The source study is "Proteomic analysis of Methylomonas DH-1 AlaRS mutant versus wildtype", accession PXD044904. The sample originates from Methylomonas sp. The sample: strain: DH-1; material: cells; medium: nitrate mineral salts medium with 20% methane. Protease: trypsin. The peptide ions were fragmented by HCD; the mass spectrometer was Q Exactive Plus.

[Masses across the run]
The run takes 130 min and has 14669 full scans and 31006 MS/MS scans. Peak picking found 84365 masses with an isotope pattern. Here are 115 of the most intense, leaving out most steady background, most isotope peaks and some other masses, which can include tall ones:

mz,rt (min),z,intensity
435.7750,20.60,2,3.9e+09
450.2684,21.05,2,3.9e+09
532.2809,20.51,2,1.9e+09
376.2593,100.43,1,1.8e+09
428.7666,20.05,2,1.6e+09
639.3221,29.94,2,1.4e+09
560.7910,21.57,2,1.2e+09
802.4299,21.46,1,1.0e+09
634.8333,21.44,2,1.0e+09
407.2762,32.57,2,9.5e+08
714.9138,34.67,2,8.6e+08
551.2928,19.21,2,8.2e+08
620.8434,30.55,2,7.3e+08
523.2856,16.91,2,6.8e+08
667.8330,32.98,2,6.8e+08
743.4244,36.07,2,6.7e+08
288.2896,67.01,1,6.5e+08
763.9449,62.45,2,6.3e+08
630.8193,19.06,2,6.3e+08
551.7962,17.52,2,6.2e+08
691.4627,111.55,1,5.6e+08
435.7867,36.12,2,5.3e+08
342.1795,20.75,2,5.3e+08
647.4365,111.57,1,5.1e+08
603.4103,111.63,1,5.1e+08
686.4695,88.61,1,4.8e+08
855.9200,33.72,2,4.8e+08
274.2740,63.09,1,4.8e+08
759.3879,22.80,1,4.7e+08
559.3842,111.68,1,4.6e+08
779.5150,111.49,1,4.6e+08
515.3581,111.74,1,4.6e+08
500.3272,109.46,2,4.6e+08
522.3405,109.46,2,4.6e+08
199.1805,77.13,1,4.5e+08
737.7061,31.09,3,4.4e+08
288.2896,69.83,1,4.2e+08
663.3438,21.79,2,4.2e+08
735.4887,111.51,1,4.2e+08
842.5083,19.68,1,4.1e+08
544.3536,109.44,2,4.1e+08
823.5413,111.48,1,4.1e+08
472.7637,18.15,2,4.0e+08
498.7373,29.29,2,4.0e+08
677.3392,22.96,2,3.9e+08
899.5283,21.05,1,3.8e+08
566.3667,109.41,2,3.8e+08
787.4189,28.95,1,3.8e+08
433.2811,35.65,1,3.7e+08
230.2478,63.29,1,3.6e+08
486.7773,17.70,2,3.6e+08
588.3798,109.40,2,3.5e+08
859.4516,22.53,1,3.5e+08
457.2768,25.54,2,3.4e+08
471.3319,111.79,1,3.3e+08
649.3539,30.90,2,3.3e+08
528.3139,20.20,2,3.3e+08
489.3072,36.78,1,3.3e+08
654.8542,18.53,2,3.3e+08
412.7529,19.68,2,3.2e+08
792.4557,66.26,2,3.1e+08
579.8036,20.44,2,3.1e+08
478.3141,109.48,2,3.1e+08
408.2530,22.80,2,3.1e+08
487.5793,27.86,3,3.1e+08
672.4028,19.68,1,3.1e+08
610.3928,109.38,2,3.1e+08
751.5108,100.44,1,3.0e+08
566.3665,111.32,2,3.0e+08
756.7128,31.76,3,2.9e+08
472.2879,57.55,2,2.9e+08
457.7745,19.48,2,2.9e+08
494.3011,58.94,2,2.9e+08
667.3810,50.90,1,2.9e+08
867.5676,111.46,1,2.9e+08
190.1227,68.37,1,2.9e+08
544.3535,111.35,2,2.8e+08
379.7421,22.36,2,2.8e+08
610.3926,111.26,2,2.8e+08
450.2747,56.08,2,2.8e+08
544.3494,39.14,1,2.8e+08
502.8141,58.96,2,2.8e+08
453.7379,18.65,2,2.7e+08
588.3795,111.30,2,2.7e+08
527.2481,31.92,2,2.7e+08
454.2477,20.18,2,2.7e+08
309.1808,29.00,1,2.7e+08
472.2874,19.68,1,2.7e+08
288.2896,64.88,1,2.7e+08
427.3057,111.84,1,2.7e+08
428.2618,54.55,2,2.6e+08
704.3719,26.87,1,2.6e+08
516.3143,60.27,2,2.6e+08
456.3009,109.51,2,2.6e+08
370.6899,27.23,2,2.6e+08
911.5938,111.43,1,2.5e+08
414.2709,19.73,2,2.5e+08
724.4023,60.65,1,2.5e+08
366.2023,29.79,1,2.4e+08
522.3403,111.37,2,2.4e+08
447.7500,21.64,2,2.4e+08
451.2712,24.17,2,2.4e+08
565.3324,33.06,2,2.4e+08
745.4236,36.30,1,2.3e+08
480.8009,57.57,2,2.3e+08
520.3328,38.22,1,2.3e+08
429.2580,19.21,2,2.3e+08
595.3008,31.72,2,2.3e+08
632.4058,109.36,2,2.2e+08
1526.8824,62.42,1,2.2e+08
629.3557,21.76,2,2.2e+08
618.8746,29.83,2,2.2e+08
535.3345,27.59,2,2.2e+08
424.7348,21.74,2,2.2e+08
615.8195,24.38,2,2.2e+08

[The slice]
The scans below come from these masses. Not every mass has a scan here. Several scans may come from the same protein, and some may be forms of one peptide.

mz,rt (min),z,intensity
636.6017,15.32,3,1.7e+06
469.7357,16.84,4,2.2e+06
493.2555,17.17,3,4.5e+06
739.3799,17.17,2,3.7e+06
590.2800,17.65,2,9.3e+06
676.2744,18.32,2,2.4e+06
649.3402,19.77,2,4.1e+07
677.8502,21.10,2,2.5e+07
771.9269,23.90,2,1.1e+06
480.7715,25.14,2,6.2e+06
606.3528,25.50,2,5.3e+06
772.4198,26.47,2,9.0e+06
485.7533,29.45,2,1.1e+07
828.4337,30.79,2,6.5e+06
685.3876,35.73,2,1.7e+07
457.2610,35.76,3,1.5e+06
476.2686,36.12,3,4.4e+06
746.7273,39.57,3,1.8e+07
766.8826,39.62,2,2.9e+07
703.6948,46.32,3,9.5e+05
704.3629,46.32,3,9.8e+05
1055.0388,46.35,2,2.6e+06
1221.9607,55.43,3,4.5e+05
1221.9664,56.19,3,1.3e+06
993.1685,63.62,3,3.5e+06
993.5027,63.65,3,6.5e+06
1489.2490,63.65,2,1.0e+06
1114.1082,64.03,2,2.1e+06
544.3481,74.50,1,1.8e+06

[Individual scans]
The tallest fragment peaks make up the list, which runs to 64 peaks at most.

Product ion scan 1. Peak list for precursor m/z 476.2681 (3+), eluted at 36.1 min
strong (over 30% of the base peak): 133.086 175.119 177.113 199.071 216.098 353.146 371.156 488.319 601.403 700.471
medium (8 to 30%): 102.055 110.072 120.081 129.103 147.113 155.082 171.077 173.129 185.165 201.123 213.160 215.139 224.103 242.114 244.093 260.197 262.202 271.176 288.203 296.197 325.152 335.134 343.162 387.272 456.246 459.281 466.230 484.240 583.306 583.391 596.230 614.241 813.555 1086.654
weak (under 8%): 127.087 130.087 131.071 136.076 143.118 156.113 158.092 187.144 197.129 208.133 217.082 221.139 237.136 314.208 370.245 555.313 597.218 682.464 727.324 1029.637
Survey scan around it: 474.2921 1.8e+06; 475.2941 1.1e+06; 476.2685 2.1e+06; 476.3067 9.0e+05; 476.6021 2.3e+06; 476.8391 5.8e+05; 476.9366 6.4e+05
Ions assigned: {"y1 +R": 175.119, "y2 +I": 288.203, "y3 +V": 387.272, "y4 +T": 488.319, "y5 +L": 601.403, "y6 +V": 700.471, "y7 +I": 813.555, "y9 +SE": 1029.637, "y10 +G": 1086.654, "b2 +(+57.02)-GE": 244.093, "b6": 614.241, "b7 +I": 727.324, "y1-NH3": 158.092, "y2-NH3": 271.176, "y3-NH3": 370.245, "y5-H2O": 583.391, "y6-H2O": 682.464, "b6-H2O": 596.230, "a2": 216.098, "int PG-CO": 127.087, "int PG": 155.082, "int TV-CO": 173.129, "int IV-CO": 185.165, "int LT-CO": 187.144, "int LT-H2O": 197.129, "int SE-H2O": 199.071, "int TV": 201.123, "int IV": 213.160, "int LT": 215.139, "int SE": 217.082, "int PGS-H2O": 224.103, "int PGS": 242.114, "int VLT-H2O": 296.197, "int VLT": 314.208, "int EPGS": 371.156, "int PGSEI": 484.240, "int PGSEIV": 583.306, "imm. E": 102.055}
Peptide: (+57.02)-GEPGSEIVLTVIR
Conf.: more likely than not, 65%
Other candidates: GE(+57.02)PGSEIVLTVIR, less likely, 5%; something unlisted, less likely, 30%

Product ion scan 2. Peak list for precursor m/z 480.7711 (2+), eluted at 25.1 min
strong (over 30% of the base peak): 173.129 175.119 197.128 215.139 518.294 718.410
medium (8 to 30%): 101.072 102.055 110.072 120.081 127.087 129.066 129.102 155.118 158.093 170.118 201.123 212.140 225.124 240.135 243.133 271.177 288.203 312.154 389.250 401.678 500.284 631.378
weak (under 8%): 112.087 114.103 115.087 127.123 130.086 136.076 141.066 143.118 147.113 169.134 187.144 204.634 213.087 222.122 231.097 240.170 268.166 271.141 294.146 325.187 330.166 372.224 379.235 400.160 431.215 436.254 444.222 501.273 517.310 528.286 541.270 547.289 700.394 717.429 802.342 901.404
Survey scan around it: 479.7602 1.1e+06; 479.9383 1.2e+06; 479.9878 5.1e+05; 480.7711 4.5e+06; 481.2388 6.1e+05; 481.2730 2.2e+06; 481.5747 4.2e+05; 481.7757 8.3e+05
Ions assigned: {"y1 +R": 175.119, "y2 +L": 288.203, "y3 +T": 389.250, "y4 +E": 518.294, "y5 +I": 631.378, "y6 +S": 718.410, "b2 +EI": 243.133, "b3 +S": 330.166, "y1-NH3": 158.093, "y2-NH3": 271.177, "y3-NH3": 372.224, "y4-H2O": 500.284, "y6-H2O": 700.394, "b2-H2O": 225.124, "b3-H2O": 312.154, "a1": 102.055, "a2": 215.139, "int IS-CO": 173.129, "int IS": 201.123, "int ET-H2O": 213.087, "int ET": 231.097, "int SIET": 431.215, "imm. R-NH3": 112.087}
Peptide: EISIETLR
Conf.: highly likely, 90%

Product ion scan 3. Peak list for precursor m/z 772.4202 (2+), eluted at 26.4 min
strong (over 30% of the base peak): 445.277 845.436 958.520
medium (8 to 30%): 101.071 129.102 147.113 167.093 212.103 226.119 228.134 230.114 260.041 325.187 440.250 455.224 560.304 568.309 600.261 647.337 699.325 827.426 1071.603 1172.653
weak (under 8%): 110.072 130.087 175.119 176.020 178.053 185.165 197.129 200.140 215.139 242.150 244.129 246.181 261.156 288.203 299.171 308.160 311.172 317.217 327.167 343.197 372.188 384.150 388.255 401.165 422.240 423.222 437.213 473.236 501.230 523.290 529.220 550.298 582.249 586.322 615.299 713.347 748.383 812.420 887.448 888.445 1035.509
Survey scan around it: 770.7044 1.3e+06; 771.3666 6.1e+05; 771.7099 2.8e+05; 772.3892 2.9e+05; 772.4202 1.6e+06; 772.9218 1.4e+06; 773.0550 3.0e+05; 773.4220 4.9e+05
Ions assigned: {"y1 +K": 147.113, "y2 +V": 246.181, "y3 +A": 317.217, "y4 +A": 388.255, "y5 +G": 445.277, "y6 +N(+0.98)": 560.304, "y7 +S": 647.337, "y8 +T": 748.383, "y9 +P": 845.436, "y9++": 423.222, "y10 +L": 958.520, "y11 +I": 1071.603, "y12 +T": 1172.653, "b3 +GSV": 244.129, "b4 +Q": 372.188, "b5 +T": 473.236, "b6 +I": 586.322, "y1-H2O": 129.102, "y1-NH3": 130.087, "y9-H2O": 827.426, "b3-H2O": 226.119, "b5-H2O": 455.224, "b6-H2O": 568.309, "int TI-H2O": 197.129, "int VQ-CO": 200.140, "int QT-H2O": 212.103, "int TI": 215.139, "int VQ": 228.134, "int QT": 230.114, "int AAV": 242.150, "int GAAV": 299.171, "int QTI-H2O": 325.187, "int QTI": 343.197, "int PTSN(+0.98)": 401.165, "imm. Q": 101.071}
Peptide: GSVQTILPTSN(+0.98)GAAVK
Conf.: almost certain, 99%

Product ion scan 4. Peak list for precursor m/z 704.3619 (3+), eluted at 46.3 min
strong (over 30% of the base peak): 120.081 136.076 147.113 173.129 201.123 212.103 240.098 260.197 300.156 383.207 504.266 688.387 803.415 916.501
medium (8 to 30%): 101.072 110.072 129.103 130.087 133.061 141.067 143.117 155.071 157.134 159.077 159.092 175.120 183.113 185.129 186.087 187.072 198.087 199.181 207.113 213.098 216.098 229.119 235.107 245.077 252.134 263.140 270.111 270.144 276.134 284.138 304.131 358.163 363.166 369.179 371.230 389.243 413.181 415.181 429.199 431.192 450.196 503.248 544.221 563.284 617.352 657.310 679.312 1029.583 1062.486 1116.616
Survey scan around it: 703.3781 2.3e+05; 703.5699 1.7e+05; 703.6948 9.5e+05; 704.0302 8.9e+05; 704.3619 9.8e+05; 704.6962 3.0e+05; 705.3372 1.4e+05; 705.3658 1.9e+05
Ions assigned: {"y1 +K": 147.113, "y2 +L": 260.197, "y3 +E": 389.243, "y4 +D": 504.266, "y5 +I": 617.352, "y6 +A": 688.387, "y7 +D": 803.415, "y8 +L": 916.501, "y9 +L": 1029.583, "y10 +S": 1116.616, "b2 +IS": 201.123, "b5 +SFQ": 563.284, "y1-H2O": 129.103, "y1-NH3": 130.087, "y3-H2O": 371.230, "b2-H2O": 183.113, "b3-H2O": 270.144, "b11-H2O": 1062.486, "a2": 173.129, "int GT-H2O": 141.067, "int AI-CO": 157.134, "int GT": 159.077, "int AI": 185.129, "int GQ": 186.087, "int DA": 187.072, "int QS-H2O": 198.087, "int SF-CO": 207.113, "int QS": 216.098, "int LD": 229.119, "int SF": 235.107, "int DE": 245.077, "int FQ": 276.134, "int LDA": 300.156, "int IDE": 358.163, "int SFQ": 363.166, "int DAID": 415.181, "int AIDE": 429.199, "int SSFQ": 450.196, "imm. Q": 101.072, "imm. F": 120.081}
Peptide: ISSFQSGTGQSLLDAIDELK isolated at M+2
Conf.: almost certain, 99%

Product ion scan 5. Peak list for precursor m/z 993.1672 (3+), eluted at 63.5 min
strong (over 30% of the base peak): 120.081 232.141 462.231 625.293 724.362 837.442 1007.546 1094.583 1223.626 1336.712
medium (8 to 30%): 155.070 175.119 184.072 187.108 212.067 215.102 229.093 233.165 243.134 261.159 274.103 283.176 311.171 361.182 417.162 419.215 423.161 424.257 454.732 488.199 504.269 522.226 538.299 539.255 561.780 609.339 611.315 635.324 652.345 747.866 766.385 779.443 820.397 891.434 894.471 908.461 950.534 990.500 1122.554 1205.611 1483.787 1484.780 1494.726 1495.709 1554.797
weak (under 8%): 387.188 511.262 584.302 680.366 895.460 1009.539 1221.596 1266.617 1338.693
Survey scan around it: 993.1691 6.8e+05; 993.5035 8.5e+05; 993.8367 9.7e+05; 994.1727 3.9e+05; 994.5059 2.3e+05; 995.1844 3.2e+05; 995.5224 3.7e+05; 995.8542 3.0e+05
Ions assigned: {"y1 +R": 175.119, "y2 +G": 232.141, "y3 +E": 361.182, "y4 +T": 462.231, "y5 +Y": 625.293, "y6 +V": 724.362, "y7 +I": 837.442, "y8 +L": 950.534, "y10 +SG": 1094.583, "y11 +E": 1223.626, "y12 +I": 1336.712, "y13 +F": 1483.787, "y14 +A": 1554.797, "b2 +NN": 229.093, "b6": 539.255, "b7 +L": 652.345, "b8 +N": 766.385, "b10 +AA": 908.461, "b12 +VD": 1122.554, "b16": 1494.726, "y11-H2O": 1205.611, "b2-NH3": 212.067, "b5-NH3": 423.161, "b6-NH3": 522.226, "b9-NH3": 820.397, "b10-NH3": 891.434, "b11-NH3": 990.500, "a6": 511.262, "int VS": 187.108, "int VD": 215.102, "int FI-CO": 233.165, "int IE": 243.134, "int FI": 261.159, "int SDA": 274.103, "int PGGV": 311.171, "int IESG": 387.188, "int DVSD": 417.162, "int PGGVL": 424.257, "int PGGVLN": 538.299, "imm. F": 120.081, "y13 M+1": 1484.780}
Peptide: NNPGGVLNAAVDVSDAFIESGLIVYTEGR
Conf.: almost certain, 99%

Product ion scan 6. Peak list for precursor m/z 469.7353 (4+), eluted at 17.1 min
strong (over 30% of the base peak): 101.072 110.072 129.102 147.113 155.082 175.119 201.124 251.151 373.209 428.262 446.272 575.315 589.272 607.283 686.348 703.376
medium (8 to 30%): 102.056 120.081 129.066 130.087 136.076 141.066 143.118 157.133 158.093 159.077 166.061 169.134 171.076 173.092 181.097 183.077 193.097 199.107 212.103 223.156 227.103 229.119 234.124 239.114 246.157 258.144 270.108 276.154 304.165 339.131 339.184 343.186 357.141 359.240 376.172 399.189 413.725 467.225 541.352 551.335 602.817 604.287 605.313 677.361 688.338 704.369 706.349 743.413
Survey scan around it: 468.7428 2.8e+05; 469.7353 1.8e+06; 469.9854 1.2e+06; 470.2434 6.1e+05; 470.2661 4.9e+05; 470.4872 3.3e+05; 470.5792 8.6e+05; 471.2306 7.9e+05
Ions assigned: {"y1 +K": 147.113, "y2 +E": 276.154, "y3 +P": 373.209, "y4++ +K": 251.151, "y7 +GNA": 743.413, "y11++": 605.313, "y1-H2O": 129.102, "y1-NH3": 130.087, "y2-H2O": 258.144, "b2-H2O": 183.077, "a1": 102.056, "a2": 173.092, "int THH": 376.172, "int DLTH": 467.225, "imm. H": 110.072}
Peptide: EADLTHHLTN(+0.98)GNAKPEK
Conf.: more likely than not, 75%
Other candidates: something unlisted, less likely, 25%

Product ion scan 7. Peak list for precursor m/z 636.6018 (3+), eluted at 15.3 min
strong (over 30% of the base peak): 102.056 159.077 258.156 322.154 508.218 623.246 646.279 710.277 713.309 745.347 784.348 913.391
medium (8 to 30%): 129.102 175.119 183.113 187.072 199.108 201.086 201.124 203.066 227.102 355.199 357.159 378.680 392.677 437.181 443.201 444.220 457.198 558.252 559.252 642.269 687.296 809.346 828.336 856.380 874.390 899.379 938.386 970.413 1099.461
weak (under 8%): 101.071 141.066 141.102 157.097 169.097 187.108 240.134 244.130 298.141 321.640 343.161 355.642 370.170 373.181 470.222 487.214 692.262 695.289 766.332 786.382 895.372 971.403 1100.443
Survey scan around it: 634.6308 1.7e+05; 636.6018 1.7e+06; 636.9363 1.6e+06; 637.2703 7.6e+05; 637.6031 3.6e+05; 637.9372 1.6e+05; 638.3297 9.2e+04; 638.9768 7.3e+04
Ions assigned: {"y1 +R": 175.119, "y2 +M(+15.99)": 322.154, "y3 +D": 437.181, "y4 +A": 508.218, "y5 +D": 623.246, "y6 +S": 710.277, "y6++": 355.642, "y7 +V": 809.346, "y8 +E": 938.386, "b2 +DA": 187.072, "b7": 713.309, "b7++": 357.159, "b8 +D": 828.336, "b9 +A": 899.379, "b10 +A": 970.413, "b11 +E": 1099.461, "y2-CH4SO": 258.156, "y3-CH4SO": 373.181, "y4-CH4SO": 444.220, "y6-CH4SO": 646.279, "y6-H2O": 692.262, "y7-CH4SO": 745.347, "y8-CH4SO": 874.390, "a2": 159.077, "int APE": 298.141, "int PEK": 355.199, "int PEKD": 470.222, "int PEKDGD": 642.269, "imm. E": 102.056}
Peptide: DAPEKDGDAAEVSDADM(+15.99)R
Conf.: almost certain, 99%

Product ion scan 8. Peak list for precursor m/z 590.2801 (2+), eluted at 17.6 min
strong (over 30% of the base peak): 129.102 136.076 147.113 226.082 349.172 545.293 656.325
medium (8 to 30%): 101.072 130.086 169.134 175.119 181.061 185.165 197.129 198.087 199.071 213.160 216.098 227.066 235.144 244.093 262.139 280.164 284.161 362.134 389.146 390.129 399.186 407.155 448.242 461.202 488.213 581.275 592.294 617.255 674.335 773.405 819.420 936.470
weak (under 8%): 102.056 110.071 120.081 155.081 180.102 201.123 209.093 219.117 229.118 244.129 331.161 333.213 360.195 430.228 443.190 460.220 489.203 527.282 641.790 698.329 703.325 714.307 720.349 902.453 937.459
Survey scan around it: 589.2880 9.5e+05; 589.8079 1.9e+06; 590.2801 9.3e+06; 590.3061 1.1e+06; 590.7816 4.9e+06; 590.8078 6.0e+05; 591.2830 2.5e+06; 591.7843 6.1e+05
Ions assigned: {"y1 +K": 147.113, "y2 +D": 262.139, "y3 +S": 349.172, "y4 +V": 448.242, "y5 +P": 545.293, "y6 +E": 674.335, "y7 +V": 773.405, "y8 +Y": 936.470, "b2 +QD": 244.093, "b3 +Y": 407.155, "y1-H2O": 129.102, "y1-NH3": 130.086, "y2-H2O": 244.129, "y3-H2O": 331.161, "y4-H2O": 430.228, "y5-H2O": 527.282, "y6-H2O": 656.325, "y8-NH3++": 460.220, "b2-H2O": 226.082, "b2-NH3": 227.066, "b3-H2O": 389.146, "b3-NH3": 390.129, "b4-H2O": 488.213, "b4-NH3": 489.203, "b5-H2O": 617.255, "b6-H2O": 714.307, "a1": 101.072, "a2": 216.098, "precursor-H2O++": 581.275, "int PV-CO": 169.134, "int PV": 197.129, "int VE-CO": 201.123, "int VE": 229.118, "int PVS": 284.161, "int PVSD": 399.186, "imm. E": 102.056, "imm. Y": 136.076}
Peptide: QDYVEPVSDK
Conf.: almost certain, 99%
Likely interfering peptide: VLM(+15.99)VQSGDSVK, charge 2, m/z 589.81; its peaks: b2 213.160, y3 333.213, b3 360.195, y6 592.294, y7 720.349, y8 819.420

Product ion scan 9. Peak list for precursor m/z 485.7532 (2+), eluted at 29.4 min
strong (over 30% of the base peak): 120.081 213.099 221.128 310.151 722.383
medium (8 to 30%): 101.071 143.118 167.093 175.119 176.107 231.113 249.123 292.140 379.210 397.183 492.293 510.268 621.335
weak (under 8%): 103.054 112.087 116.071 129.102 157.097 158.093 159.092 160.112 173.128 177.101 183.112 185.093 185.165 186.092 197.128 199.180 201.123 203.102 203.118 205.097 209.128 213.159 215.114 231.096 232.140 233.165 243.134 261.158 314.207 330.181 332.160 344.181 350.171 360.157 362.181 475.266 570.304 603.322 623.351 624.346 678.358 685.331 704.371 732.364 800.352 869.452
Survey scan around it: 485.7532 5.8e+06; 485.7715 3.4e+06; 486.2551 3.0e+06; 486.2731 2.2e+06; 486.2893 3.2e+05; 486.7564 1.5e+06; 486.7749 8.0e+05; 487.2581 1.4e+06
Ions assigned: {"y1 +R": 175.119, "y2 +G": 232.140, "y3 +F": 379.210, "y4 +I": 492.293, "y5 +E": 621.335, "y6 +T": 722.383, "y7 +F": 869.452, "b2 +TF": 249.123, "b3 +T": 350.171, "y1-NH3": 158.093, "y2-NH3": 215.114, "y3-NH3": 362.181, "y4-NH3": 475.266, "y5-H2O": 603.322, "y6-H2O": 704.371, "b2-H2O": 231.113, "b3-H2O": 332.160, "a2": 221.128, "int FG-CO": 177.101, "int TE-CO": 203.102, "int FG": 205.097, "int TE": 231.096, "int IF-CO": 233.165, "int EI": 243.134, "int IF": 261.158, "int TEI": 344.181, "imm. R-NH3": 112.087, "imm. F": 120.081}
Peptide: TFTEIFGR
Conf.: almost certain, 99%

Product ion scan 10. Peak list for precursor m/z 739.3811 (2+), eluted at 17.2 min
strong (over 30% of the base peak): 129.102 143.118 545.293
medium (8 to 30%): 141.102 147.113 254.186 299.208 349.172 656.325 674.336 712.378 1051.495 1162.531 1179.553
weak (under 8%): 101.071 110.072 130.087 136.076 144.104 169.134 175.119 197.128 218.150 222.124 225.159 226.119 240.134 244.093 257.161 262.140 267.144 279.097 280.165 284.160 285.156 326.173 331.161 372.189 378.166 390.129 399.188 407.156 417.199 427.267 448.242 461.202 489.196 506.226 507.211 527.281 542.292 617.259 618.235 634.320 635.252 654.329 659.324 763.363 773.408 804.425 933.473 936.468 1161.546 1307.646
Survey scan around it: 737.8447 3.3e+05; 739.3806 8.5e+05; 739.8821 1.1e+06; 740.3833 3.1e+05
Relative to scan 8, the neutral mass is about 298.20 Da heavier. Recurring here: that scan's y1, y2, y3, y4, y5, y6, y7 and y8. Moved by the same mass: that scan's b2 to 542.292 (b4 here).
Ions assigned: {"y1 +K": 147.113, "y2 +D": 262.140, "y3 +S": 349.172, "y4 +V": 448.242, "y5 +P": 545.293, "y6 +E": 674.336, "y7 +V": 773.408, "y8 +Y": 936.468, "y9 +D": 1051.495, "y10 +Q": 1179.553, "y11 +K": 1307.646, "y11++": 654.329, "b2 +(+57.02)-IK": 299.208, "b3 +Q": 427.267, "b4 +D": 542.292, "b6 +YV": 804.425, "b7 +E": 933.473, "y1-H2O": 129.102, "y1-NH3": 130.087, "y3-H2O": 331.161, "y5-H2O": 527.281, "y6-H2O": 656.325, "y10-H2O": 1161.546, "y10-NH3": 1162.531, "a1": 143.118, "int PV-CO": 169.134, "int PV": 197.128, "int QD": 244.093, "int KQ": 257.161, "int DY": 279.097, "int PVS": 284.160, "int VEP": 326.173, "int KQD": 372.189, "int DYV": 378.166, "int PVSD": 399.188, "int QDY": 407.156, "int QDYV": 506.226, "int DYVE": 507.211, "imm. Q": 101.071, "imm. Y": 136.076}
Peptide: (+57.02)-IKQDYVEPVSDK
Conf.: highly likely, 85%
Other candidates: something unlisted, less likely, 15%

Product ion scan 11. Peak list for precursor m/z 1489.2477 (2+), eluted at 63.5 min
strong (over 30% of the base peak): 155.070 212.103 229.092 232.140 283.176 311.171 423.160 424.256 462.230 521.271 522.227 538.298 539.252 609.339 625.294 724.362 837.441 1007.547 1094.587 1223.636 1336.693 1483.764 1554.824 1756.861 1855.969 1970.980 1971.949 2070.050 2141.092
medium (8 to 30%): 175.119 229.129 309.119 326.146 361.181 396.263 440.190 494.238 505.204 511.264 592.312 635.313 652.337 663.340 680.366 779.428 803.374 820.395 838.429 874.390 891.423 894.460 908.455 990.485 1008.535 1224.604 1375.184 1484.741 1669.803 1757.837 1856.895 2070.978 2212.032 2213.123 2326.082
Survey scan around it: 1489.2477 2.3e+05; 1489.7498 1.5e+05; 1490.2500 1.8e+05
The same neutral mass as scan 5, at another charge and at about the same time. The peaks in common include scan 5's y5, y6, y7, y10, y11, y12, y13 and y14.
Ions assigned: {"y1 +R": 175.119, "y2 +G": 232.140, "y3 +E": 361.181, "y4 +T": 462.230, "y5 +Y": 625.294, "y6 +V": 724.362, "y7 +I": 837.441, "y10 +SGL": 1094.587, "y11 +E": 1223.636, "y12 +I": 1336.693, "y13 +F": 1483.764, "y14 +A": 1554.824, "y16 +SD": 1756.861, "y17 +V": 1855.969, "y19 +VD": 2070.050, "y27++": 1375.184, "b2 +NN": 229.092, "b3 +P": 326.146, "b5 +GG": 440.190, "b6 +V": 539.252, "b7 +L": 652.337, "b10 +NAA": 908.455, "b11 +V": 1007.547, "b20": 1970.980, "b22 +GL": 2141.092, "b3-NH3": 309.119, "b5-NH3": 423.160, "b6-NH3": 522.227, "b7-NH3": 635.313, "b9-NH3": 820.395, "b10-NH3": 891.423, "b11-NH3": 990.485, "a6": 511.264, "int NP": 212.103, "int PGGV": 311.171, "int PGGVL": 424.256, "int PGGVLN": 538.298}
Peptide: NNPGGVLNAAVDVSDAFIESGLIVYTEGR
Conf.: almost certain, 99%

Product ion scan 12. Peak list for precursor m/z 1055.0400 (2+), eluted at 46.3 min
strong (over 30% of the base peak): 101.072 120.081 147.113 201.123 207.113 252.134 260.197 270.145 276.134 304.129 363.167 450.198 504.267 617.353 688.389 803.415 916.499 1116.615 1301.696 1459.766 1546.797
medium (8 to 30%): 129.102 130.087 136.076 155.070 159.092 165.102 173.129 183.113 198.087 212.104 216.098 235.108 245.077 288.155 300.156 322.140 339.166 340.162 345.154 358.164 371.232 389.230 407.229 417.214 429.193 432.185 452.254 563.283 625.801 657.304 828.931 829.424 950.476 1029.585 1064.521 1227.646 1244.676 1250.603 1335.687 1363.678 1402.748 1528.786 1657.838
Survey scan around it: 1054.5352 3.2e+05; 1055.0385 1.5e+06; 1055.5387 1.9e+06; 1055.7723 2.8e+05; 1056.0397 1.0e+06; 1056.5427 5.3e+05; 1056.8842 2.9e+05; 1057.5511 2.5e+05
Ions assigned: {"y1 +K": 147.113, "y2 +L": 260.197, "y4 +DE": 504.267, "y5 +I": 617.353, "y6 +A": 688.389, "y7 +D": 803.415, "y8 +L": 916.499, "y9 +L": 1029.585, "y10 +S": 1116.615, "y11 +Q": 1244.676, "y12 +G": 1301.696, "y13 +T": 1402.748, "y14 +G": 1459.766, "y15 +S": 1546.797, "b2 +IS": 201.123, "b3 +S": 288.155, "b5 +FQ": 563.283, "y1-H2O": 129.102, "y1-NH3": 130.087, "y3-H2O": 371.232, "y11-NH3": 1227.646, "y15-H2O": 1528.786, "y16-NH3": 1657.838, "y16-H2O++": 828.931, "y16-NH3++": 829.424, "b2-H2O": 183.113, "b3-H2O": 270.145, "b4-H2O": 417.214, "a2": 173.129, "int QS-H2O": 198.087, "int SF-CO": 207.113, "int QS": 216.098, "int SF": 235.108, "int DE": 245.077, "int FQ": 276.134, "int LDA": 300.156, "int SSF-H2O": 304.129, "int SSF": 322.140, "int SFQ-H2O": 345.154, "int IDE": 358.164, "int SFQ": 363.167, "int SSFQ": 450.198, "imm. Q": 101.072, "imm. F": 120.081}
Peptide: ISSFQSGTGQSLLDAIDELK
Conf.: almost certain, 99%

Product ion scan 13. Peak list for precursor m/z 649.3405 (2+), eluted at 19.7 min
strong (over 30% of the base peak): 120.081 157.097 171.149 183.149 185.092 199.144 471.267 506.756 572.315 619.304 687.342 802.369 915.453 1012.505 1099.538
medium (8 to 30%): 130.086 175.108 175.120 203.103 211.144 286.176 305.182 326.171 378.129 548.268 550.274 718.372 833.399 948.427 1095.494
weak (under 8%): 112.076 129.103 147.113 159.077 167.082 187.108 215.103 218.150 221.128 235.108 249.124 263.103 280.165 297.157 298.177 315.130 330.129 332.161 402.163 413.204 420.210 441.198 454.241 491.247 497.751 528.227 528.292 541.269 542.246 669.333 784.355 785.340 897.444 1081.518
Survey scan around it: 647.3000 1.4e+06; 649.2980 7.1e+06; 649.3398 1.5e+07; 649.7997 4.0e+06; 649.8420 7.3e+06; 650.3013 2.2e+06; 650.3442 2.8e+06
Ions assigned: {"y1 +R": 175.120, "y4 +PAQ": 471.267, "y5 +T": 572.315, "y6 +D": 687.342, "y7 +D": 802.369, "y8 +I": 915.453, "y9 +P": 1012.505, "y9++": 506.756, "y10 +S": 1099.538, "y10++": 550.274, "b2 +VV": 199.144, "b3 +S": 286.176, "y4-NH3": 454.241, "y6-H2O": 669.333, "y7-H2O": 784.355, "y7-NH3": 785.340, "y8-H2O": 897.444, "y9-H2O++": 497.751, "y10-H2O": 1081.518, "y10-H2O++": 541.269, "a2": 171.149, "int SP-CO": 157.097, "int SP-H2O": 167.082, "int PI-CO": 183.149, "int SP": 185.092, "int VS": 187.108, "int PI": 211.144, "int SPI-H2O": 280.165, "int PAQ": 297.157, "int SPI": 298.177, "int PID": 326.171, "int SPID": 413.204, "int PIDD": 441.198, "int PIDDT": 542.246}
Peptide: VVSPIDDTPAQR
Conf.: almost certain, 99%
Likely interfering peptide: TTFDDVAGADSAK, charge 2, m/z 649.30; its peaks: y1 147.113, b2 203.103, y2 218.150, y3 305.182, y4 420.210, y5 491.247, y6 548.268, y7 619.304, y8 718.372, y9 833.399, y10 948.427, y11 1095.494

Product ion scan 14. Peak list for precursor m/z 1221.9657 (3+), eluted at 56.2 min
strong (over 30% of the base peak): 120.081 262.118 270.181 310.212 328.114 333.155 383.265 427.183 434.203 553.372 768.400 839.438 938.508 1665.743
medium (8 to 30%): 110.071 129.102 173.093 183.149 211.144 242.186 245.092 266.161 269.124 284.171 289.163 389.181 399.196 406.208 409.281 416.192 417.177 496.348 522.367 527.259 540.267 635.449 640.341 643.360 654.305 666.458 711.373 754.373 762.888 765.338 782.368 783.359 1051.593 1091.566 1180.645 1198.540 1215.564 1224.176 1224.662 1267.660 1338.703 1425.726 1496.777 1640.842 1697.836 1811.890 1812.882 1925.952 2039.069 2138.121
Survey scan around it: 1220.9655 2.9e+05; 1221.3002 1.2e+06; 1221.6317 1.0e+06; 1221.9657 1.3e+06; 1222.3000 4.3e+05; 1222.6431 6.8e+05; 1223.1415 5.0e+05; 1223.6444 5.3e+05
Ions assigned: {"y2 +HK": 284.171, "y3 +D": 399.196, "y4 +Q": 527.259, "y5 +L": 640.341, "y6 +A": 711.373, "y7 +G": 768.400, "y8 +A": 839.438, "y9 +V": 938.508, "y10 +I": 1051.593, "y11 +E": 1180.645, "y12 +S": 1267.660, "y13 +A": 1338.703, "y15 +AS": 1496.777, "y17 +GS": 1640.842, "y18 +G": 1697.836, "y19 +N(+0.98)": 1812.882, "y20 +I": 1925.952, "y21 +L": 2039.069, "y22 +V": 2138.121, "y25++ +PIV": 1224.176, "b2 +FN": 262.118, "b3 +A": 333.155, "b4 +T": 434.203, "b12": 1215.564, "b14 +PI": 1425.726, "y1-H2O": 129.102, "y2-H2O": 266.161, "b2-NH3": 245.092, "b4-H2O": 416.192, "b4-NH3": 417.177, "b12-NH3": 1198.540, "a4": 406.208, "int AT": 173.093, "int PI-CO": 183.149, "int PI": 211.144, "int PIV": 310.212, "int PDD": 328.114, "int PIVV": 409.281, "int PDDV": 427.183, "int PIVVL": 522.367, "int PDDVI": 540.267, "int PIVVLI": 635.449, "imm. H": 110.071, "imm. F": 120.081}
Peptide: FNATPDDVINGAPIVVLIN(+0.98)GGSASASEIVAGALQDHK isolated at M+2
Conf.: highly likely, 90%

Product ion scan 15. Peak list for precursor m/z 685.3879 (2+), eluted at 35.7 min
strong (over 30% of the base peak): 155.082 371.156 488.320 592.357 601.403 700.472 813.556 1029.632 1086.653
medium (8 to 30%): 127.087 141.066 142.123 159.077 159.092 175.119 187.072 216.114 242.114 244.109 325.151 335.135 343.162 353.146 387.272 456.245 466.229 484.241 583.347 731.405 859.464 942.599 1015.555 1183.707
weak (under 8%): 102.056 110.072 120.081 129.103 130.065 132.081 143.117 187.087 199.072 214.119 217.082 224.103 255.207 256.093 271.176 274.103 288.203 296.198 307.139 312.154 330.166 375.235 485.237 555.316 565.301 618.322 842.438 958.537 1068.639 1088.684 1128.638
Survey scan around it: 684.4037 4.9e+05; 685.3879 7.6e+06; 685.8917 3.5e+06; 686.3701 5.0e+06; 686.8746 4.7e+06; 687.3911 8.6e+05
Ions assigned: {"y1 +R": 175.119, "y2 +I": 288.203, "y3 +V": 387.272, "y4 +T": 488.320, "y5 +L": 601.403, "y6 +V": 700.472, "y7 +I": 813.556, "y8 +E": 942.599, "y9 +S": 1029.632, "y10 +G": 1086.653, "y11 +P": 1183.707, "y11++": 592.357, "b2 +GE": 187.072, "y2-NH3": 271.176, "y10-H2O": 1068.639, "y11-H2O++": 583.347, "a2": 159.077, "int PG-CO": 127.087, "int PG": 155.082, "int SE-H2O": 199.072, "int SE": 217.082, "int PGS-H2O": 224.103, "int PGS": 242.114, "int GSE-H2O": 256.093, "int GSE": 274.103, "int SEI-H2O": 312.154, "int SEI": 330.166, "int EPGS": 371.156, "int PGSEI": 484.241, "imm. E": 102.056}
Peptide: GEPGSEIVLTVIR
Conf.: almost certain, 99%
Likely interfering peptide: GWLGVQIQDVTR, charge 2, m/z 686.37; its peaks: b2 244.109, y3 375.235, y5 618.322, y6 731.405, y7 859.464, y8 958.537, y9 1015.555, y10 1128.638

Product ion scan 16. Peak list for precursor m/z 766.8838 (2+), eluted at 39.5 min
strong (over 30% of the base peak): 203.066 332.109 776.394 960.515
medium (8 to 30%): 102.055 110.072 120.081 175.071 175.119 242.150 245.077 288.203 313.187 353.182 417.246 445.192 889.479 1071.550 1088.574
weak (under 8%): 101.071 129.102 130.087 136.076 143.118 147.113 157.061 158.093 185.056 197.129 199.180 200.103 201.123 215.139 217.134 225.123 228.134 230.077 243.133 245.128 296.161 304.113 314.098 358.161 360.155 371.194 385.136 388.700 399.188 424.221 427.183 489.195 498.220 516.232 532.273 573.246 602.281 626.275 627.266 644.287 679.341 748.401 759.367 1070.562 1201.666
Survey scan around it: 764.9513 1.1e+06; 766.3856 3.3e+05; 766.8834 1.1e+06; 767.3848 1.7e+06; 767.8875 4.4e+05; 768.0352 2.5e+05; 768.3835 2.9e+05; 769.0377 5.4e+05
Ions assigned: {"y1 +R": 175.119, "y2 +L": 288.203, "y3 +E": 417.246, "y4 +D": 532.273, "y5 +F": 679.341, "y6 +P": 776.394, "y6++": 388.700, "y7 +L": 889.479, "y8 +A": 960.515, "y9 +Q": 1088.574, "y10 +L": 1201.666, "b2 +SD": 203.066, "b3 +E": 332.109, "b4 +L": 445.192, "b5 +Q": 573.246, "b6 +A": 644.287, "y1-NH3": 158.093, "y6-NH3": 759.367, "y9-H2O": 1070.562, "y9-NH3": 1071.550, "b2-H2O": 185.056, "b3-H2O": 314.098, "b4-H2O": 427.183, "b6-H2O": 626.275, "b6-NH3": 627.266, "a2": 175.071, "a3": 304.113, "int QA": 200.103, "int EL-CO": 215.139, "int PF-CO": 217.134, "int EL-H2O": 225.123, "int LQ": 242.150, "int EL": 243.133, "int DE": 245.077, "int PF": 245.128, "int LQA": 313.187, "int ELQ-H2O": 353.182, "int DEL": 358.161, "int PFD": 360.155, "int ELQ": 371.194, "int PFDE": 489.195, "int PFDEL": 602.281, "imm. Q": 101.071, "imm. E": 102.055, "imm. F": 120.081}
Peptide: SDELQALPFDELR
Conf.: almost certain, 99%

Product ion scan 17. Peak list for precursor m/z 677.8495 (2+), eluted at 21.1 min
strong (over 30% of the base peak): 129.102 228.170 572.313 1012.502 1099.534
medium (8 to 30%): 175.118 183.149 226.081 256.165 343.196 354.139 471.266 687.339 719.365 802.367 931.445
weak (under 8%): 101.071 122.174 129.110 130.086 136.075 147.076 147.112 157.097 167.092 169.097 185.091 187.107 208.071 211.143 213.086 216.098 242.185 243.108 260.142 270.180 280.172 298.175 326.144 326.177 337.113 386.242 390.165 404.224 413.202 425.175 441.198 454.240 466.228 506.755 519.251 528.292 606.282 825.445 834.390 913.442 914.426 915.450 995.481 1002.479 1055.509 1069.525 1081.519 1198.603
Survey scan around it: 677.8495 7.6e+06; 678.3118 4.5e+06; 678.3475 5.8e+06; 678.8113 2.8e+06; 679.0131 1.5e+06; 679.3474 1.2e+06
Compared with scan 13, this peptide measures about 57.02 Da heavier. Recurring here: scan 13's y4, y5, y6, y7, y8, y9, y9++ and y10. Shifted by that mass: that scan's b2 to 256.165, b3 to 343.196.
Ions assigned: {"y1 +R": 175.118, "y4 +PAQ": 471.266, "y5 +T": 572.313, "y6 +D": 687.339, "y7 +D": 802.367, "y8 +I": 915.450, "y9 +P": 1012.502, "y9++": 506.755, "y10 +S": 1099.534, "y11 +V": 1198.603, "b1 +(+57.02)-V": 157.097, "b2 +V": 256.165, "b3 +S": 343.196, "y4-NH3": 454.240, "y9-NH3": 995.481, "y10-H2O": 1081.519, "a1": 129.102, "a2": 228.170, "int PA": 169.097, "int PI-CO": 183.149, "int SP": 185.091, "int VS": 187.107, "int PI": 211.143, "int SPI": 298.175, "int SPID": 413.202, "int PIDD": 441.198, "imm. Q": 101.071}
Peptide: (+57.02)-VVSPIDDTPAQR
Conf.: highly likely, 85%
Other candidates: something unlisted, less likely, 15%

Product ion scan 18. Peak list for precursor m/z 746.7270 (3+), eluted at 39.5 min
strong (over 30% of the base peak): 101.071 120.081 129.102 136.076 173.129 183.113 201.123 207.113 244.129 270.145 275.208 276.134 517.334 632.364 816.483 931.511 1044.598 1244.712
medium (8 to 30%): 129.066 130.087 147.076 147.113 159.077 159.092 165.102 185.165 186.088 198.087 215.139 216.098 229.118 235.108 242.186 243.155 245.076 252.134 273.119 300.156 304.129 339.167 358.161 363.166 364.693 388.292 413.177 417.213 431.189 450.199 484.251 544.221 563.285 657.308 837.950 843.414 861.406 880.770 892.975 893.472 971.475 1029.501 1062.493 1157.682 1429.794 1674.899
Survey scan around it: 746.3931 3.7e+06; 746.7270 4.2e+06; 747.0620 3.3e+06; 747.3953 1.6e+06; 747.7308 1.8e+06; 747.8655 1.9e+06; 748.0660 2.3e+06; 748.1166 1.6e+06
Ions assigned: {"y1 +K": 147.113, "y2 +K": 275.208, "y3 +L": 388.292, "y4 +E": 517.334, "y5 +D": 632.364, "y7 +AI": 816.483, "y8 +D": 931.511, "y9 +L": 1044.598, "y10 +L": 1157.682, "y11 +S": 1244.712, "y13 +GQ": 1429.794, "y16 +SGT": 1674.899, "y16++": 837.950, "b2 +IS": 201.123, "b5 +SFQ": 563.285, "y1-H2O": 129.102, "y1-NH3": 130.087, "y17-H2O++": 892.975, "y17-NH3++": 893.472, "b2-H2O": 183.113, "b3-H2O": 270.145, "b4-H2O": 417.213, "b11-H2O": 1062.493, "a2": 173.129, "int GT": 159.077, "int GQ": 186.088, "int QS-H2O": 198.087, "int SF-CO": 207.113, "int QS": 216.098, "int LD": 229.118, "int SF": 235.108, "int LK": 242.186, "int DE": 245.076, "int QSG": 273.119, "int FQ": 276.134, "int LDA": 300.156, "int IDE": 358.161, "int SFQ": 363.166, "int SSFQ": 450.199, "imm. Q": 101.071, "imm. F": 120.081}
Peptide: ISSFQSGTGQSLLDAIDELKK isolated at M+1
Conf.: almost certain, 99%

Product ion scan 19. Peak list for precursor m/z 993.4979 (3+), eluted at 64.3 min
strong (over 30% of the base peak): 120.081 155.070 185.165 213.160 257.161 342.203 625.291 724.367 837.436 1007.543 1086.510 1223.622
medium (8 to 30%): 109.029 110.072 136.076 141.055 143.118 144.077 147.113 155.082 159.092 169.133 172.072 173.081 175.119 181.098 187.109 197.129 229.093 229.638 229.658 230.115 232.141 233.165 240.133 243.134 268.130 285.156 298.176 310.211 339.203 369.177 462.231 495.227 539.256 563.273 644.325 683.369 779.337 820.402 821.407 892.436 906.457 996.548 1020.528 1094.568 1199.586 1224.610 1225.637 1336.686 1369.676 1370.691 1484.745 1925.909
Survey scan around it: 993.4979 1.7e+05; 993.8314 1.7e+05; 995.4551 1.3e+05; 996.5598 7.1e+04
Compared with scan 11, this peptide measures about 0.99 Da heavier. Recurring here: that scan's y2, y4, y5, y6, y7, y10, y11 and y12.
Ions assigned: {"y1 +R": 175.119, "y2 +G": 232.141, "y3++ +E": 181.098, "y4 +T": 462.231, "y5 +Y": 625.291, "y6 +V": 724.367, "y7 +I": 837.436, "y9 +GL": 1007.543, "y10 +S": 1094.568, "y11 +E": 1223.622, "y12 +I": 1336.686, "b2 +NN": 229.093, "b6": 539.256, "b9-H2O": 820.402, "imm. F": 120.081, "imm. Y": 136.076, "b9-H2O M+1": 821.407}
Peptide: NNPGGVLN(+0.98)AAVDVSDAFIESGLIVYTEGR
Conf.: about even, 55%
Other candidates: NNPGGVLNAAVDVSDAFIESGLIVYTEGR isolated at M+1, less likely, 30%

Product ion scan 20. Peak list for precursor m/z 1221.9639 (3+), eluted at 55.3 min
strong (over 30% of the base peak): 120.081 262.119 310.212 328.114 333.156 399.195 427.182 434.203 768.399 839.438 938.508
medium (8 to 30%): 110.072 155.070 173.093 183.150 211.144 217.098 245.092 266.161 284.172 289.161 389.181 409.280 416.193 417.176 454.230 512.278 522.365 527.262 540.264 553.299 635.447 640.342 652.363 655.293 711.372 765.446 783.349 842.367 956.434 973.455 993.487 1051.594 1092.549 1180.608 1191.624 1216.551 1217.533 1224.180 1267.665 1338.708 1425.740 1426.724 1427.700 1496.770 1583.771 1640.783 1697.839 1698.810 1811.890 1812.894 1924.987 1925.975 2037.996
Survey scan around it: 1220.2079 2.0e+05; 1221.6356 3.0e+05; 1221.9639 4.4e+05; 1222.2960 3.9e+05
Ions assigned: {"y2 +HK": 284.172, "y3 +D": 399.195, "y4 +Q": 527.262, "y5 +L": 640.342, "y6 +A": 711.372, "y7 +G": 768.399, "y8 +A": 839.438, "y9 +V": 938.508, "y10 +I": 1051.594, "y12 +SE": 1267.665, "y13 +A": 1338.708, "y14 +S": 1425.740, "y15 +A": 1496.770, "y18 +GGS": 1697.839, "y19 +N": 1811.890, "y20 +I": 1924.987, "b2 +FN": 262.119, "b3 +A": 333.156, "b4 +T": 434.203, "b9": 973.455, "b12 +N(+0.98)GA": 1216.551, "y2-H2O": 266.161, "b2-NH3": 245.092, "b4-H2O": 416.193, "b4-NH3": 417.176, "b8-H2O": 842.367, "b9-NH3": 956.434, "int AT": 173.093, "int PI-CO": 183.150, "int PI": 211.144, "int PIV": 310.212, "int PDD": 328.114, "int PIVV": 409.280, "int PDDV": 427.182, "int PIVVL": 522.365, "int PDDVI": 540.264, "int PIVVLI": 635.447, "int PDDVIN(+0.98)": 655.293, "imm. H": 110.072, "imm. F": 120.081, "y19 M+1": 1812.894, "y20 M+1": 1925.975}
Peptide: FNATPDDVIN(+0.98)GAPIVVLINGGSASASEIVAGALQDHK isolated at M+2
Conf.: highly likely, 85%
Other candidates: something unlisted, less likely, 15%

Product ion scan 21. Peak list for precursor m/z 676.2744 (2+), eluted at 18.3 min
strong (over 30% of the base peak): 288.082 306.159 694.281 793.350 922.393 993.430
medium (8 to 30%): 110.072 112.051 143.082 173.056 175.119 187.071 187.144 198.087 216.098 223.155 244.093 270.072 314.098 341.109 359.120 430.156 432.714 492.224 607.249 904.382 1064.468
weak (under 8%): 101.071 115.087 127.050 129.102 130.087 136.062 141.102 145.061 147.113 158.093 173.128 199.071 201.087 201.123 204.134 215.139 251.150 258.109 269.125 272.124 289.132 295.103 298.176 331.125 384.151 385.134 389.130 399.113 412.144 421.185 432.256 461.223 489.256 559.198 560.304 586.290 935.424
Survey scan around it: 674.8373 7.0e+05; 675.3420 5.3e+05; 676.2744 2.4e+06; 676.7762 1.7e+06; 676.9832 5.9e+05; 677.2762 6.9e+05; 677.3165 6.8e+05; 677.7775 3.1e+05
Ions assigned: {"y1 +R": 175.119, "y2 +M": 306.159, "y3 +D": 421.185, "y4 +A": 492.224, "y5 +D": 607.249, "y6 +S": 694.281, "y7 +V": 793.350, "y8 +E": 922.393, "y9 +A": 993.430, "y10 +A": 1064.468, "b2 +DG": 173.056, "b3 +D": 288.082, "b4 +A": 359.120, "b5 +A": 430.156, "b6 +E": 559.198, "y1-NH3": 158.093, "y2-NH3": 289.132, "y8-H2O": 904.382, "b3-H2O": 270.072, "b4-H2O": 341.109, "b5-H2O": 412.144, "a2": 145.061, "a4": 331.125, "int AA-CO": 115.087, "int AA": 143.082, "int DA": 187.071, "int AE": 201.087, "int GDA": 244.093, "int DAA": 258.109, "int AAE": 272.124, "int SDAD": 389.130}
Peptide: DGDAAEVSDADMR
Conf.: almost certain, 99%

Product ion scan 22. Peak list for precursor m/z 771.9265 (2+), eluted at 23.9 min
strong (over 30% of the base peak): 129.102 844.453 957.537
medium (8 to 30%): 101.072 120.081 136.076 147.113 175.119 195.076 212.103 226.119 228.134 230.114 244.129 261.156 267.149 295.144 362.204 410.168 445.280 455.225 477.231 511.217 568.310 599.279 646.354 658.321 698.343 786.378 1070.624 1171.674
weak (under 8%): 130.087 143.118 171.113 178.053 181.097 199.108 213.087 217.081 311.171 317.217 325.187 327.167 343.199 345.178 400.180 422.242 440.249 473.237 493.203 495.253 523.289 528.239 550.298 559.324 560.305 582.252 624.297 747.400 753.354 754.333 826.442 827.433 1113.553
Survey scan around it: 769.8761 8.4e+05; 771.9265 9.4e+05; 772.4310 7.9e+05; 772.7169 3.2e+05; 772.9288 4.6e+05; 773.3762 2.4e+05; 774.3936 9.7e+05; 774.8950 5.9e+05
Against scan 3, the neutral mass is about 0.99 Da lighter. Shared peaks include scan 3's b3, b5, y1, y3 and y5. Moved by the same mass: that scan's y6 to 559.324, y7 to 646.354, y8 to 747.400, y9 to 844.453, y10 to 957.537.
Ions assigned: {"y1 +K": 147.113, "y3 +AV": 317.217, "y5 +GA": 445.280, "y6 +N": 559.324, "y7 +S": 646.354, "y8 +T": 747.400, "y9 +P": 844.453, "y10 +L": 957.537, "y11 +I": 1070.624, "y12 +T": 1171.674, "b3 +GSV": 244.129, "b5 +QT": 473.237, "y1-H2O": 129.102, "y1-NH3": 130.087, "y9-H2O": 826.442, "y9-NH3": 827.433, "b3-H2O": 226.119, "b5-H2O": 455.225, "b6-H2O": 568.310, "int QTI-H2O": 325.187, "int QTI": 343.199, "int PTSN": 400.180, "int PTSNGA": 528.239, "imm. Q": 101.072}
Peptide: GSVQTILPTSNGAAVK
Conf.: almost certain, 99%

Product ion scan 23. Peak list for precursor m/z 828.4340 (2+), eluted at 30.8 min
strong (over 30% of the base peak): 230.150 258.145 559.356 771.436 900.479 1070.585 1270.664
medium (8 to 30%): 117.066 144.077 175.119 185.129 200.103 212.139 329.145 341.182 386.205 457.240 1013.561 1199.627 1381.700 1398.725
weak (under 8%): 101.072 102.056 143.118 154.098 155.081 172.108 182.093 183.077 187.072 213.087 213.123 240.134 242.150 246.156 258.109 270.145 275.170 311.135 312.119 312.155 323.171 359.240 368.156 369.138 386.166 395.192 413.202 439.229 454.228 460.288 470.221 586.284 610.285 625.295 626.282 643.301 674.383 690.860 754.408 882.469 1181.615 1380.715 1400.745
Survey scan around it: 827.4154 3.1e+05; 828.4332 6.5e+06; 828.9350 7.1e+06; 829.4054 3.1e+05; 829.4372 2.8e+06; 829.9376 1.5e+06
Ions assigned: {"y1 +R": 175.119, "y2 +A": 246.156, "y3 +L": 359.240, "y4 +T": 460.288, "y5 +V": 559.356, "y6 +D": 674.383, "y7 +P": 771.436, "y8 +E": 900.479, "y9 +I": 1013.561, "y10 +G": 1070.585, "y11 +E": 1199.627, "y12 +A": 1270.664, "y13 +Q": 1398.725, "b2 +(+57.02)-SI": 258.145, "b3 +Q": 386.205, "b4 +A": 457.240, "b5 +E": 586.284, "b6 +G": 643.301, "y7-NH3": 754.408, "y8-H2O": 882.469, "y11-H2O": 1181.615, "y13-H2O": 1380.715, "y13-NH3": 1381.700, "y13-H2O++": 690.860, "b2-H2O": 240.134, "b4-H2O": 439.229, "b6-H2O": 625.295, "b6-NH3": 626.282, "a1": 117.066, "a2": 230.150, "int QA-CO": 172.108, "int LA": 185.129, "int EG": 187.072, "int QA": 200.103, "int PD": 213.087, "int IQ": 242.150, "int AEG": 258.109, "int QAE-H2O": 311.135, "int PDV": 312.155, "int QAE": 329.145, "int QAEG": 386.166, "int PDVT": 413.202, "imm. Q": 101.072, "imm. E": 102.056}
Peptide: (+57.02)-SIQAEGIEPDVTLAR
Conf.: more likely than not, 70%
Other candidates: something unlisted, less likely, 30%

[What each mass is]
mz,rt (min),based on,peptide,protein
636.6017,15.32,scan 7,DAPEKDGDAAEVSDADM(+15.99)R,Peptidase S41 (A0A291IPI7)
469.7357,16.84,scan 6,EADLTHHLTN(+0.98)GNAKPEK (uncertain),"Peptidase S41 (A0A291IPI7), if the peptide is right"
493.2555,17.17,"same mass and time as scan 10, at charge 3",(+57.02)-IKQDYVEPVSDK,Peptidase S41 (A0A291IPI7)
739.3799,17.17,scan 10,(+57.02)-IKQDYVEPVSDK,Peptidase S41 (A0A291IPI7)
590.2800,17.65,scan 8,QDYVEPVSDK,Peptidase S41 (A0A291IPI7)
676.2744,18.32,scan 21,DGDAAEVSDADMR,Peptidase S41 (A0A291IPI7)
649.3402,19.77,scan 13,VVSPIDDTPAQR,Peptidase S41 (A0A291IPI7)
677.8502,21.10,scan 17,(+57.02)-VVSPIDDTPAQR,Peptidase S41 (A0A291IPI7)
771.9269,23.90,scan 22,GSVQTILPTSNGAAVK,Peptidase S41 (A0A291IPI7)
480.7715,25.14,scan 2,EISIETLR,-
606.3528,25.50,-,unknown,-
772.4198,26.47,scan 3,GSVQTILPTSN(+0.98)GAAVK,Peptidase S41 (A0A291IPI7)
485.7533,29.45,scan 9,TFTEIFGR,Peptidase S41 (A0A291IPI7)
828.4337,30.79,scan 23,(+57.02)-SIQAEGIEPDVTLAR (uncertain),"Peptidase S41 (A0A291IPI7), if the peptide is right"
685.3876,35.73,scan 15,GEPGSEIVLTVIR,Peptidase S41 (A0A291IPI7)
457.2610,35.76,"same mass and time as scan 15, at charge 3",GEPGSEIVLTVIR,Peptidase S41 (A0A291IPI7)
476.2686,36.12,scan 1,(+57.02)-GEPGSEIVLTVIR (uncertain),"Peptidase S41 (A0A291IPI7), if the peptide is right"
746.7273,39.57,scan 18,ISSFQSGTGQSLLDAIDELKK isolated at M+1,Peptidase S41 (A0A291IPI7)
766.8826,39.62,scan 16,SDELQALPFDELR,Peptidase S41 (A0A291IPI7)
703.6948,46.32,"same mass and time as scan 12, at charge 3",ISSFQSGTGQSLLDAIDELK,Peptidase S41 (A0A291IPI7)
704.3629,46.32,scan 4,ISSFQSGTGQSLLDAIDELK isolated at M+2,Peptidase S41 (A0A291IPI7)
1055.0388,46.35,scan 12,ISSFQSGTGQSLLDAIDELK,Peptidase S41 (A0A291IPI7)
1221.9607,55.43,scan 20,FNATPDDVIN(+0.98)GAPIVVLINGGSASASEIVAGALQDHK isolated at M+2,Peptidase S41 (A0A291IPI7)
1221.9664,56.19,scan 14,FNATPDDVINGAPIVVLIN(+0.98)GGSASASEIVAGALQDHK isolated at M+2,Peptidase S41 (A0A291IPI7)
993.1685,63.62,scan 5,NNPGGVLNAAVDVSDAFIESGLIVYTEGR,Peptidase S41 (A0A291IPI7)
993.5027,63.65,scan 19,NNPGGVLN(+0.98)AAVDVSDAFIESGLIVYTEGR (uncertain),Peptidase S41 (A0A291IPI7)
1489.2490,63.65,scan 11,NNPGGVLNAAVDVSDAFIESGLIVYTEGR,Peptidase S41 (A0A291IPI7)
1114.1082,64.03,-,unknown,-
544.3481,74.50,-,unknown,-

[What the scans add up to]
- Scans 3, 4, 5, 7, 8, 9, 10, 11, 12, 13, 14, 15, 16, 17, 18, 19, 20, 21 and 22: 13 peptides of Peptidase S41 (A1356_13100, A0A291IPI7, Methylomonas koyamae). These scans cover residues 38-70, 123-134, 165-177, 212-232, 247-275, 283-319, 332-347 and 418-435 of its 454 residues. Scans 1, 6 and 23 may belong here too.